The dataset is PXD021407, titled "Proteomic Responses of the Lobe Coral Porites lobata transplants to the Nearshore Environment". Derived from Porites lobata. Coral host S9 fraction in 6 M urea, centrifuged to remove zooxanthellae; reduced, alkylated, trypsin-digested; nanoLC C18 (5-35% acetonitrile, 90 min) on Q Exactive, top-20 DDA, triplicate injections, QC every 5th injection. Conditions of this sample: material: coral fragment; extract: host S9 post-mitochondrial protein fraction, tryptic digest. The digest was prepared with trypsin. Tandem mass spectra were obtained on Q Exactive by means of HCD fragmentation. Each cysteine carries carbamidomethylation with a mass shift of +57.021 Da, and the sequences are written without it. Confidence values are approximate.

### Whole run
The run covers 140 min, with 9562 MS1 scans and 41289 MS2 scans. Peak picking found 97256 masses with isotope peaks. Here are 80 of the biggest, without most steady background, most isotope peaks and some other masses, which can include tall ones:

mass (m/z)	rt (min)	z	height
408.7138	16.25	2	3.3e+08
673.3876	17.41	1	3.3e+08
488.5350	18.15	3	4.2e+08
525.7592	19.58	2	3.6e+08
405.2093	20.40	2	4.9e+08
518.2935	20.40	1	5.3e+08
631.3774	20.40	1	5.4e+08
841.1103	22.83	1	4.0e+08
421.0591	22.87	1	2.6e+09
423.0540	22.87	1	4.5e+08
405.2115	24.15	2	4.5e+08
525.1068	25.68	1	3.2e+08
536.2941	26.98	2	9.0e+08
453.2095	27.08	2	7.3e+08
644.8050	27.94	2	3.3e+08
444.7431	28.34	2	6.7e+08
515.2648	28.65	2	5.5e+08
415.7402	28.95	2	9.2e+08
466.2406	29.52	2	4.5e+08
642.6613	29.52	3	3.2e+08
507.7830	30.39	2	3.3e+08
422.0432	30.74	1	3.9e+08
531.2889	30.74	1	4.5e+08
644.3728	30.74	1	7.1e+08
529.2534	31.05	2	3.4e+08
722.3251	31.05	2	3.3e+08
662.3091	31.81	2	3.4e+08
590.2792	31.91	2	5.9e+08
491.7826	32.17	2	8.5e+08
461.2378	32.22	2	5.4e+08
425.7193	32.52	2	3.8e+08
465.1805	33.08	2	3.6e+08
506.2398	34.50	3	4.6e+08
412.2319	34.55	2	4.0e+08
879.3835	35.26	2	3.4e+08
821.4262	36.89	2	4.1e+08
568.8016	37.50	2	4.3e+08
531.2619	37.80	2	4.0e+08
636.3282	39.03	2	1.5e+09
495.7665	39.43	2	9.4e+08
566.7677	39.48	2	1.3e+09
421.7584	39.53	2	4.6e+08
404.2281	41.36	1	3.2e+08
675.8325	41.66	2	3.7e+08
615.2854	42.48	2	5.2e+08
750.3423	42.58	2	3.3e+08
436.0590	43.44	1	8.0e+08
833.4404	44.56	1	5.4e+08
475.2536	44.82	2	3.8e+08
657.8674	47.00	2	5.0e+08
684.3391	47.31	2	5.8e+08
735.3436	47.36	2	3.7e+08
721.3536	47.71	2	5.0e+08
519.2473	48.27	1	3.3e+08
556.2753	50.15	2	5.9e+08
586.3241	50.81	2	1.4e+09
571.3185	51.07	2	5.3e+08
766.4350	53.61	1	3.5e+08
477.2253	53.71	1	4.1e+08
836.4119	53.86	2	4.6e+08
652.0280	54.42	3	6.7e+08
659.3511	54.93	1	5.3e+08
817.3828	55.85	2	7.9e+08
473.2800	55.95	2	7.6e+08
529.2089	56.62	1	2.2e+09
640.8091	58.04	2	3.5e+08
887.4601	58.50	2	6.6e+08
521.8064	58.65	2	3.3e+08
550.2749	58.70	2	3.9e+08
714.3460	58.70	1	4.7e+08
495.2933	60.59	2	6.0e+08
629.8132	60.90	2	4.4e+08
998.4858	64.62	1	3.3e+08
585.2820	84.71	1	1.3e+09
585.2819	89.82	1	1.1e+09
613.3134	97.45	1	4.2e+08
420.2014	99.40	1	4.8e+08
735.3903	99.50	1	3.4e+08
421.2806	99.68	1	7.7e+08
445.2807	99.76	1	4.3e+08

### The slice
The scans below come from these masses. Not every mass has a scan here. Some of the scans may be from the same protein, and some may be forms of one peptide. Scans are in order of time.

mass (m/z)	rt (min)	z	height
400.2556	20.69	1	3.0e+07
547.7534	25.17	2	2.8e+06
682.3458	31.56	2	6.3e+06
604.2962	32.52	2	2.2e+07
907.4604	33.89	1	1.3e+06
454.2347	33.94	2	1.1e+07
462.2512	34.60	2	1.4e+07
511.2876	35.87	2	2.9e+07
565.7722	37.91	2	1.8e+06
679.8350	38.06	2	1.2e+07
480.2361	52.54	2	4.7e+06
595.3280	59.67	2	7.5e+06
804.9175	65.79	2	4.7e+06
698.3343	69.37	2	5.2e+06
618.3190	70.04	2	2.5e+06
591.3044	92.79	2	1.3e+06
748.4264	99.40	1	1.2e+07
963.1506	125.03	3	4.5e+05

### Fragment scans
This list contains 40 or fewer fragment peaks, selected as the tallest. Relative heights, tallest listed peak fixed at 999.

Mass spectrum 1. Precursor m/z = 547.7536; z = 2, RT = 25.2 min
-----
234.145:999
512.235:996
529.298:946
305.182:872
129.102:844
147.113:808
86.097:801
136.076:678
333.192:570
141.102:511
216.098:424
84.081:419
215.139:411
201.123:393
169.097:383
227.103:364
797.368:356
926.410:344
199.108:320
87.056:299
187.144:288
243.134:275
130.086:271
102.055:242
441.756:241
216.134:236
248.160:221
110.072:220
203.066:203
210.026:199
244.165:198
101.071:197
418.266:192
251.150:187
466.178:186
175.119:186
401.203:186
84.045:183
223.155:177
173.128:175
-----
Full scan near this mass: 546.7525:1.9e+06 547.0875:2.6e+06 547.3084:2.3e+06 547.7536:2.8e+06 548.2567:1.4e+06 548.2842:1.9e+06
Explained peaks: {"y9++": 512.235, "y1-H2O": 129.102, "y1": 147.113, "immonium Y": 136.076, "a2": 141.102, "immonium K-NH3": 84.081, "b2": 169.097, "y7": 797.368, "y8": 926.410, "y1-NH3": 130.086, "immonium E": 102.055, "y2": 248.160, "immonium E-H2O": 84.045}
Shortlist:
* APEYEDAATK (confidence 99%)

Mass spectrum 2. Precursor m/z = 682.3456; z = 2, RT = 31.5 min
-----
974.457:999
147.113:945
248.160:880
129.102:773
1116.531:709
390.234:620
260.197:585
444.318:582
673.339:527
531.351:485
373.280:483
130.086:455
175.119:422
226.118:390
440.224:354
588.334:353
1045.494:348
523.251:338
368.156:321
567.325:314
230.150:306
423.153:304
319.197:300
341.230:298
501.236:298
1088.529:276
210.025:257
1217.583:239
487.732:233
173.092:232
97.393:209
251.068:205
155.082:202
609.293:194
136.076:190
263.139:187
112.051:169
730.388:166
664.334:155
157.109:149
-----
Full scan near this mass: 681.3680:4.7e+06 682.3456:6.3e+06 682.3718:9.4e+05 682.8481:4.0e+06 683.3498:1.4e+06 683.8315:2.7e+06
Explained peaks: {"b8": 974.457, "y1": 147.113, "y2": 248.160, "y1-H2O": 129.102, "b10": 1116.531, "y4": 390.234, "precursor-H2O++": 673.339, "y1-NH3": 130.086, "b9": 1045.494, "b9++": 523.251, "b5": 567.325, "y2-H2O": 230.150, "y3": 319.197, "b3": 341.230, "a10": 1088.529, "b11": 1217.583, "b8++": 487.732, "internal-AT": 173.092, "internal-AT-H2O": 155.082, "b11++": 609.293, "immonium Y": 136.076, "b6": 730.388}
Shortlist:
* RLAPEYEDAATK (confidence 99%)

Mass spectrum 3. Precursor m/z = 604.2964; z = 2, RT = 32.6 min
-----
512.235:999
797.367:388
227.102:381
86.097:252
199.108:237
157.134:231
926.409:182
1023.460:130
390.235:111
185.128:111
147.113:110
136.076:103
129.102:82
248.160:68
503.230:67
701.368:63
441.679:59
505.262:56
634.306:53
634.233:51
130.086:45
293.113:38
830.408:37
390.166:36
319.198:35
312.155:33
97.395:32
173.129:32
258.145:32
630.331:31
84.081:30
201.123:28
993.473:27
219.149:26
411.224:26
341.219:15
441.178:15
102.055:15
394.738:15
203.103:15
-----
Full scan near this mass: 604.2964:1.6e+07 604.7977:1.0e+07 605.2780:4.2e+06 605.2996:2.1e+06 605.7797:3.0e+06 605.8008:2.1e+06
Relative to scan 1, this peptide measures about 113.09 Da heavier. Shared peaks include scan 1's y1, y2, y7, y8 and y9++.
Explained peaks: {"y9++": 512.235, "y7": 797.367, "internal-PE": 227.102, "immonium L/I": 86.097, "internal-PE-CO": 199.108, "a2": 157.134, "y8": 926.409, "y9": 1023.460, "y4": 390.235, "b2": 185.128, "y1": 147.113, "immonium Y": 136.076, "y1-H2O": 129.102, "y2": 248.160, "y9-H2O++": 503.230, "y5": 505.262, "y6": 634.306, "internal-PEYED": 634.233, "y1-NH3": 130.086, "internal-EY": 293.113, "internal-PEY": 390.166, "y3": 319.198, "immonium K-NH3": 84.081, "b4": 411.224, "immonium E": 102.055}
Shortlist:
* LAPEYEDAATK (confidence 99%)

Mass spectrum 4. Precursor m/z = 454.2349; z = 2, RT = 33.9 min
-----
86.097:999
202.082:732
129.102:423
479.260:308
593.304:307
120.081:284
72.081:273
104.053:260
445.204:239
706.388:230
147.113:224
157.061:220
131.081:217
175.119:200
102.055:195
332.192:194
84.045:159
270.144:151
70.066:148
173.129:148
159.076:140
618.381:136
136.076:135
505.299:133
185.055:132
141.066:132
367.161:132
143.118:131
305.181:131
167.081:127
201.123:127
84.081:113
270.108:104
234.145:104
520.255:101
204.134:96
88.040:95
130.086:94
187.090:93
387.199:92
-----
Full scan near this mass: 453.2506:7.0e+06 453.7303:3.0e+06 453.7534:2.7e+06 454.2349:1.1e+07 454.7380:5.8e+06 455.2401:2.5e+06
Explained peaks: {"immonium L/I": 86.097, "b2": 202.082, "y1-H2O": 129.102, "y5": 479.260, "y6": 593.304, "immonium F": 120.081, "y7": 706.388, "y1": 147.113, "y4": 332.192, "b2-NH3": 185.055, "y2-NH3": 201.123, "immonium K-NH3": 84.081, "y1-NH3": 130.086}
Shortlist:
* SNLNFGGAK (confidence 99%)

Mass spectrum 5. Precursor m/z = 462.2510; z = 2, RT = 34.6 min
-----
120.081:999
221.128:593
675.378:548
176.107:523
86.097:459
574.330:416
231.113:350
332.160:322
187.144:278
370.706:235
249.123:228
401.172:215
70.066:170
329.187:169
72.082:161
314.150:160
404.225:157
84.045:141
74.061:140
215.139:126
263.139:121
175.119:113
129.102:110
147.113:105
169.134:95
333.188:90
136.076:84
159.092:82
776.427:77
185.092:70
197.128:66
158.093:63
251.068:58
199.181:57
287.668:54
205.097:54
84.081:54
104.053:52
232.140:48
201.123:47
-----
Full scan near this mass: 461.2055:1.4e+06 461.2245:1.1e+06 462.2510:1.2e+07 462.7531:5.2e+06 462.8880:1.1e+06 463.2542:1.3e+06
Explained peaks: {"immonium F": 120.081, "a2": 221.128, "y7": 675.378, "immonium L/I": 86.097, "y6": 574.330, "b2-H2O": 231.113, "b3-H2O": 332.160, "internal-TL-CO": 187.144, "b2": 249.123, "y7-H2O++": 329.187, "y4": 404.225, "immonium T": 74.061, "internal-TL": 215.139, "y1": 175.119, "y3": 333.188, "y8": 776.427, "internal-TL-H2O": 197.128, "y1-NH3": 158.093, "y6++": 287.668, "y2": 232.140}
Shortlist:
* FTTLGATGR (confidence 99%)

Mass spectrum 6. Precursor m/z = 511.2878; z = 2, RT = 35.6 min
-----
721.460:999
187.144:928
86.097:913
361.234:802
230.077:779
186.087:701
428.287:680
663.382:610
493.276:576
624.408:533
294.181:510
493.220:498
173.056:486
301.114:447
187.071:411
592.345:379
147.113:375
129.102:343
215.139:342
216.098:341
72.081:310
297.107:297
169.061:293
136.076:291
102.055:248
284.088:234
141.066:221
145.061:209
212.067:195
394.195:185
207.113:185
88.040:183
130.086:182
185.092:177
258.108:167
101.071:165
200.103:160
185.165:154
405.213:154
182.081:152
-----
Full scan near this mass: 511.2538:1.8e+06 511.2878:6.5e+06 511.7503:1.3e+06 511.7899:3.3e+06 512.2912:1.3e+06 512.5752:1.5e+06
Explained peaks: {"y7": 721.460, "immonium L/I": 86.097, "y7++": 361.234, "b2": 186.087, "y4": 428.287, "y6": 624.408, "b3": 301.114, "y1": 147.113, "y1-H2O": 129.102, "immonium V": 72.081, "b2-NH3": 169.061, "b3-NH3": 284.088, "immonium D": 88.040, "y1-NH3": 130.086}
Shortlist:
* ANDPPVPLAK (confidence 99%)
Looks chimeric with: DGGEAVAQFK [z=2] - b2 173.056, b3 230.077, y2 294.181, y4 493.276, y5 592.345, y6 663.382

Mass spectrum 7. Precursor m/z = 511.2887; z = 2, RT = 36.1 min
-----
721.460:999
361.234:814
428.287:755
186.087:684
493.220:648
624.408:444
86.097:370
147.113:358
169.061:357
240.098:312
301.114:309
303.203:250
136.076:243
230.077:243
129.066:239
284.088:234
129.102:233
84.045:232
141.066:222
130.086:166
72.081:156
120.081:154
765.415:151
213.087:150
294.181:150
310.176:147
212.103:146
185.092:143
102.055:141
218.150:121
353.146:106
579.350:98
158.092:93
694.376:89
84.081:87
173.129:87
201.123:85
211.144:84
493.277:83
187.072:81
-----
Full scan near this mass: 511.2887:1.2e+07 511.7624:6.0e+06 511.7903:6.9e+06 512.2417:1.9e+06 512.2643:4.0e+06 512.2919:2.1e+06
Same precursor as scan 6. Shared peaks include scan 6's b2, b3, y1, y4, y6, y7 and y7++.
Explained peaks: {"y7": 721.460, "y7++": 361.234, "y4": 428.287, "b2": 186.087, "y6": 624.408, "immonium L/I": 86.097, "y1": 147.113, "b2-NH3": 169.061, "b3": 301.114, "internal-ND": 230.077, "b3-NH3": 284.088, "y1-H2O": 129.102, "y1-NH3": 130.086, "immonium V": 72.081, "internal-DP": 213.087, "internal-PPV": 294.181, "internal-DP-CO": 185.092, "y2": 218.150, "a2": 158.092, "immonium K-NH3": 84.081, "y2-NH3": 201.123, "internal-PL": 211.144}
Shortlist:
* ANDPPVPLAK (confidence 99%)

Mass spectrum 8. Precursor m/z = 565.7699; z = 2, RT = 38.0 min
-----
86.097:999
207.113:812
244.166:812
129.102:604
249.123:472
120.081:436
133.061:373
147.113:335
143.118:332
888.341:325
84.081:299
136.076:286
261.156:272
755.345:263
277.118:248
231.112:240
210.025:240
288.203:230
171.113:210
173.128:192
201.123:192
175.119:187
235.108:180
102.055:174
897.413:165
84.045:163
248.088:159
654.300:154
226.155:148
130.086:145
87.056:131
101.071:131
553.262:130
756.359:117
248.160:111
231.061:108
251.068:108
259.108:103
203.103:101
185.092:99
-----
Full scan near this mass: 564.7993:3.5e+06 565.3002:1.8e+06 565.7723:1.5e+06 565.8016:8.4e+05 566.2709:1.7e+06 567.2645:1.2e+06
Explained peaks: {"y1-H2O": 129.102, "a2": 249.123, "immonium F": 120.081, "y1": 147.113, "immonium K-NH3": 84.081, "immonium Y": 136.076, "y2": 261.156, "b2": 277.118, "a1": 102.055, "immonium E-H2O": 84.045, "y1-NH3": 130.086, "immonium N": 87.056, "y4": 553.262, "b2-H2O": 259.108}
Shortlist:
* EFVTTYENK (confidence 95%)

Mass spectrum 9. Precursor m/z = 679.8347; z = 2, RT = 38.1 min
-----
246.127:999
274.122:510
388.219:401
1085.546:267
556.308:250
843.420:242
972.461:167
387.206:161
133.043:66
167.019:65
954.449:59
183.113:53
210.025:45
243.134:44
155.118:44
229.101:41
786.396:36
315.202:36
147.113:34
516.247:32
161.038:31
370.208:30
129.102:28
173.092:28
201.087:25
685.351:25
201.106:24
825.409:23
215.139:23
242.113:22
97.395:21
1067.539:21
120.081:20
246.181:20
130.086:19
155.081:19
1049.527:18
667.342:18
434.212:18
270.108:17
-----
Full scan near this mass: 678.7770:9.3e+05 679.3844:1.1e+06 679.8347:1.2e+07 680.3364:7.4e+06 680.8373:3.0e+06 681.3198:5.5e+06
Explained peaks: {"a2": 246.127, "b2": 274.122, "y4": 388.219, "y11": 1085.546, "y6": 556.308, "y9": 843.420, "y10": 972.461, "b3": 387.206, "a1": 133.043, "y10-H2O": 954.449, "internal-LE": 243.134, "y8": 786.396, "y1": 147.113, "b4": 516.247, "y4-H2O": 370.208, "y1-H2O": 129.102, "y7": 685.351, "y9-H2O": 825.409, "internal-LE-CO": 215.139, "internal-PGS": 242.113, "y11-H2O": 1067.539, "y1-NH3": 130.086, "internal-PG": 155.081, "y7-H2O": 667.342}
Shortlist:
* CILEGTEPAPGSK (confidence 99%)

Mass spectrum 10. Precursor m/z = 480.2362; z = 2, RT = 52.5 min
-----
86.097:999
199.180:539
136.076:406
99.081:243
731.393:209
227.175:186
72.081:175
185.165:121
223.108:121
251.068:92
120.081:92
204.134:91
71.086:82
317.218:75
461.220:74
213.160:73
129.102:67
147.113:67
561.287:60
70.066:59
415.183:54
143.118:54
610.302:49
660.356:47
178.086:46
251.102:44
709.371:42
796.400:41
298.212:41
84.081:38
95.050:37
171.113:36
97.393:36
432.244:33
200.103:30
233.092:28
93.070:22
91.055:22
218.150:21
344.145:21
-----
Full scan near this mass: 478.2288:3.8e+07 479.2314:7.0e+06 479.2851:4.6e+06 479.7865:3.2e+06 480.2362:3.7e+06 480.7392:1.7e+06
Explained peaks: {"immonium Y": 136.076, "immonium V": 72.081, "a2": 223.108, "immonium F": 120.081, "y1-H2O": 129.102, "y1": 147.113, "y5": 610.302, "b2": 251.102, "y6": 709.371, "y7": 796.400, "immonium K-NH3": 84.081, "b2-H2O": 233.092, "y2": 218.150}
Shortlist:
* YSVFNMAK (confidence 99%)

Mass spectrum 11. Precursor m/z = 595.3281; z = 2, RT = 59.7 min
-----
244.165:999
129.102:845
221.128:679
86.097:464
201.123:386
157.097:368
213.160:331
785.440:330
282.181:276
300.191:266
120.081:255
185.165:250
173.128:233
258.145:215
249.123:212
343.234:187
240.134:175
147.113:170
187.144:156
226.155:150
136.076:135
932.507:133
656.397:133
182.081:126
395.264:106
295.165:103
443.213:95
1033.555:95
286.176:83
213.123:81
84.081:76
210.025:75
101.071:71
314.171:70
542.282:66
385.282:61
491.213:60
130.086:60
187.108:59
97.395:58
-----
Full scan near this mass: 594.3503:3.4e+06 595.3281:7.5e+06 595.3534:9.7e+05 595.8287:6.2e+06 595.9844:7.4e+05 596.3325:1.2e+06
Explained peaks: {"y2": 244.165, "a2": 129.102, "internal-TF-CO": 221.128, "internal-VT": 201.123, "b2": 157.097, "y7": 785.440, "immonium F": 120.081, "internal-VT-CO": 173.128, "b3": 258.145, "internal-TF": 249.123, "y3": 343.234, "b3-H2O": 240.134, "y1": 147.113, "y2-H2O": 226.155, "y8": 932.507, "y6": 656.397, "internal-VVVP": 395.264, "internal-EDVV": 443.213, "y9": 1033.555, "immonium K-NH3": 84.081, "internal-DVV": 314.171, "internal-FEDV": 491.213, "y1-NH3": 130.086}
Shortlist:
* GVTFEDVVVPK (confidence 99%)

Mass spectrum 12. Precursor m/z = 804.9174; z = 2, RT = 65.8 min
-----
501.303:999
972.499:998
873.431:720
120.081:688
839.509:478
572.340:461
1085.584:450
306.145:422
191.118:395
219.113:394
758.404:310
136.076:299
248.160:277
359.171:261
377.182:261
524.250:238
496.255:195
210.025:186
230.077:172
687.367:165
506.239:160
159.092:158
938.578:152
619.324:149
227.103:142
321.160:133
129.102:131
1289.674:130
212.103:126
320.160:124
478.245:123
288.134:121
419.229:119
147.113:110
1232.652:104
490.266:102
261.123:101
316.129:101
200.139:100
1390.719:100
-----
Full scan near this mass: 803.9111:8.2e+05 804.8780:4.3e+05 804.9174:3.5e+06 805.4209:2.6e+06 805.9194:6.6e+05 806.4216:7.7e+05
Explained peaks: {"y5": 501.303, "y10": 972.499, "y9": 873.431, "immonium F": 120.081, "y6": 572.340, "y11": 1085.584, "internal-FTG": 306.145, "a2": 191.118, "b2": 219.113, "y8": 758.404, "y2": 248.160, "b4-H2O": 359.171, "b4": 377.182, "b5": 524.250, "a5": 496.255, "y7": 687.367, "b5-H2O": 506.239, "b6-H2O": 619.324, "y1-H2O": 129.102, "y13": 1289.674, "b3": 320.160, "y10-NH3++": 478.245, "internal-FTG-H2O": 288.134, "internal-TGFI": 419.229, "y1": 147.113, "y12": 1232.652, "y14": 1390.719}
Shortlist:
* AFTGFIVDADAPGVTK (confidence 99%)

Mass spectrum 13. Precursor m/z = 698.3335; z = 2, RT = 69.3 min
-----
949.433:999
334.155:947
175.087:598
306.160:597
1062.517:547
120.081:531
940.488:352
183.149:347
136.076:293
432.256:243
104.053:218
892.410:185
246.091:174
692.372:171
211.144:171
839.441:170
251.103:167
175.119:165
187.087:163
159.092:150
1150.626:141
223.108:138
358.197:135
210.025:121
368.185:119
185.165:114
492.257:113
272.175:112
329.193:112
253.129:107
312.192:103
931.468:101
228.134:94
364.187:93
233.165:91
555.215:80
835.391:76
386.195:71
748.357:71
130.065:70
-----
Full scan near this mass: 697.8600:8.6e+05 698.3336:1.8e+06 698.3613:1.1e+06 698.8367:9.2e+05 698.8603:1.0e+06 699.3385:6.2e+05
Explained peaks: {"y10": 949.433, "b2": 334.155, "a2": 306.160, "y11": 1062.517, "immonium F": 120.081, "y4": 432.256, "y9": 892.410, "y1": 175.119, "immonium W": 159.092, "internal-LGG": 228.134, "y8": 835.391, "y7": 748.357}
Shortlist:
* FWLGGSSNDGTVR (confidence 99%)

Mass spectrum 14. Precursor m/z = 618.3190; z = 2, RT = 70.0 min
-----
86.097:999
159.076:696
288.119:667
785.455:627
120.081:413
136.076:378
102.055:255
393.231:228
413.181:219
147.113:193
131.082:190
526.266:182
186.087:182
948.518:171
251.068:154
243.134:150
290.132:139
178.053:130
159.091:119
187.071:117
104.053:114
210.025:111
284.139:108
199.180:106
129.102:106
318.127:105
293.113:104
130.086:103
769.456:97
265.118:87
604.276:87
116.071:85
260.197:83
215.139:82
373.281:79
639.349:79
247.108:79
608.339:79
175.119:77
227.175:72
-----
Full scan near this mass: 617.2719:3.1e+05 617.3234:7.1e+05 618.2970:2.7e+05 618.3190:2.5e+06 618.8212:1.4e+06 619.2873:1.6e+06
Explained peaks: {"immonium L/I": 86.097, "b2": 159.076, "b3": 288.119, "y6": 785.455, "immonium Y": 136.076, "immonium E": 102.055, "y6++": 393.231, "internal-PWE": 413.181, "y1": 147.113, "a2": 131.082, "internal-PWEI": 526.266, "y7": 948.518, "internal-EI": 243.134, "immonium W": 159.091, "internal-GE": 187.071, "internal-PW": 284.139, "internal-II-CO": 199.180, "y1-H2O": 129.102, "internal-EY": 293.113, "y1-NH3": 130.086, "internal-EY-CO": 265.118, "y2": 260.197, "internal-EI-CO": 215.139, "y3": 373.281, "internal-PWEII": 639.349, "internal-II": 227.175}
Shortlist:
* TGEYPWEIIK (confidence 99%)

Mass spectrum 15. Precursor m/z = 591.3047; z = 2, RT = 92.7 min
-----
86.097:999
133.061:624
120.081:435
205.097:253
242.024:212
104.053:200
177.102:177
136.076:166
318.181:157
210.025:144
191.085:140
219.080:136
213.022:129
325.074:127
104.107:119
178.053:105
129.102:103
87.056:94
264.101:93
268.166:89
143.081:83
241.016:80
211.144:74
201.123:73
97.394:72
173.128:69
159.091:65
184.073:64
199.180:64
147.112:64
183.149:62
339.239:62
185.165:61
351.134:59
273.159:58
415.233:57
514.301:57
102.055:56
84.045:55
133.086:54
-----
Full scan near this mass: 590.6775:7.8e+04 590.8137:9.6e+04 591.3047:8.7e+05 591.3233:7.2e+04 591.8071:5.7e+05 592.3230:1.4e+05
Explained peaks: no ion series assigned
Shortlist: no peptide assigned

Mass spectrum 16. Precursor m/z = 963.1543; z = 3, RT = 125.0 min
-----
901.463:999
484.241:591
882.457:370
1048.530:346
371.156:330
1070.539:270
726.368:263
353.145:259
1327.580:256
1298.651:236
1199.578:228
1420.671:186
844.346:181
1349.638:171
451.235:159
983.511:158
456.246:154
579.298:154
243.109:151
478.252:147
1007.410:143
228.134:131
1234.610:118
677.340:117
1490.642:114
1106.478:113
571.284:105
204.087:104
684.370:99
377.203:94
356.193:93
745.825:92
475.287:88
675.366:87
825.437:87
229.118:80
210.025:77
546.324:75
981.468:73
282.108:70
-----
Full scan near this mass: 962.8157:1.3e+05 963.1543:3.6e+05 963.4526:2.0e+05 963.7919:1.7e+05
Explained peaks: {"y8": 901.463, "y9": 1048.530, "y12": 1420.671, "y11": 1349.638, "y8++": 451.235, "b2": 228.134, "y10": 1234.610, "b5": 571.284, "b6": 684.370, "internal-NQL": 356.193, "y4": 475.287, "y6": 675.366, "y5": 546.324, "b9-NH3": 981.468}
Shortlist:
* LNTNQLNEALNQLADWFPEEATNLK via the M+1 peak (confidence 90%)

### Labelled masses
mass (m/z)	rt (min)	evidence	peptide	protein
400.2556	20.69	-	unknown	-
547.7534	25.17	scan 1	APEYEDAATK	Protein disulfide-isomerase (A0ABN8NJQ1)
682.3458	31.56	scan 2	RLAPEYEDAATK	Protein disulfide-isomerase (A0ABN8NJQ1)
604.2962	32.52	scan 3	LAPEYEDAATK	Protein disulfide-isomerase (A0ABN8NJQ1)
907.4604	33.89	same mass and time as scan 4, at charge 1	SNLNFGGAK	Uncharacterized protein (A0ABN8PLG4)
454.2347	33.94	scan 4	SNLNFGGAK	Uncharacterized protein (A0ABN8PLG4)
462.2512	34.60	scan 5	FTTLGATGR	Uncharacterized protein (A0ABN8PLG4)
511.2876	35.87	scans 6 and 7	ANDPPVPLAK	Protein disulfide-isomerase (A0ABN8NJQ1)
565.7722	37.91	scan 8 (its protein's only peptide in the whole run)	EFVTTYENK	JmjC domain-containing protein (A0ABN8MTC5) (rests on one peptide)
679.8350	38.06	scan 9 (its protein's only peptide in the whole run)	CILEGTEPAPGSK	Uncharacterized protein (A0ABN8NHC5) (rests on one peptide)
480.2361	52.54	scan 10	YSVFNMAK	Uncharacterized protein (A0ABN8PLG4)
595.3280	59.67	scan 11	GVTFEDVVVPK	Medium-chain specific acyl-CoA dehydrogenase, mitochondrial (A0ABN8QRW5)
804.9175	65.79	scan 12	AFTGFIVDADAPGVTK	Medium-chain specific acyl-CoA dehydrogenase, mitochondrial (A0ABN8QRW5)
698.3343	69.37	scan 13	FWLGGSSNDGTVR	Uncharacterized protein (A0ABN8PLG4)
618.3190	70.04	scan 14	TGEYPWEIIK	Medium-chain specific acyl-CoA dehydrogenase, mitochondrial (A0ABN8QRW5)
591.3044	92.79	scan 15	unknown	-
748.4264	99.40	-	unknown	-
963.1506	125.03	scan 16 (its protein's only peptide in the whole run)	LNTNQLNEALNQLADWFPEEATNLK via the M+1 peak	Uncharacterized protein (A0ABN8NHC5) (rests on one peptide)

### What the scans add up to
- Scans 1, 2, 3, 6 and 7: 4 peptides of Protein disulfide-isomerase (PLOB_00018854, A0ABN8NJQ1). These scans cover residues 55-66 and 69-78 of its 497 residues.
- Scans 4, 5, 10 and 13: 4 peptides of Uncharacterized protein (PLOB_00045007, A0ABN8PLG4). These scans cover residues 21-33, 248-264 and 437-445 of its 538 residues.
- Scans 9 and 16: 2 peptides of Uncharacterized protein (PLOB_00011341, A0ABN8NHC5). These scans cover residues 5-29 and 38-50 of its 215 residues.
- Scans 11, 12 and 14: 3 peptides of Medium-chain specific acyl-CoA dehydrogenase, mitochondrial (PLOB_00009568, A0ABN8QRW5). These scans cover residues 39-48, 187-202 and 218-228 of its 378 residues.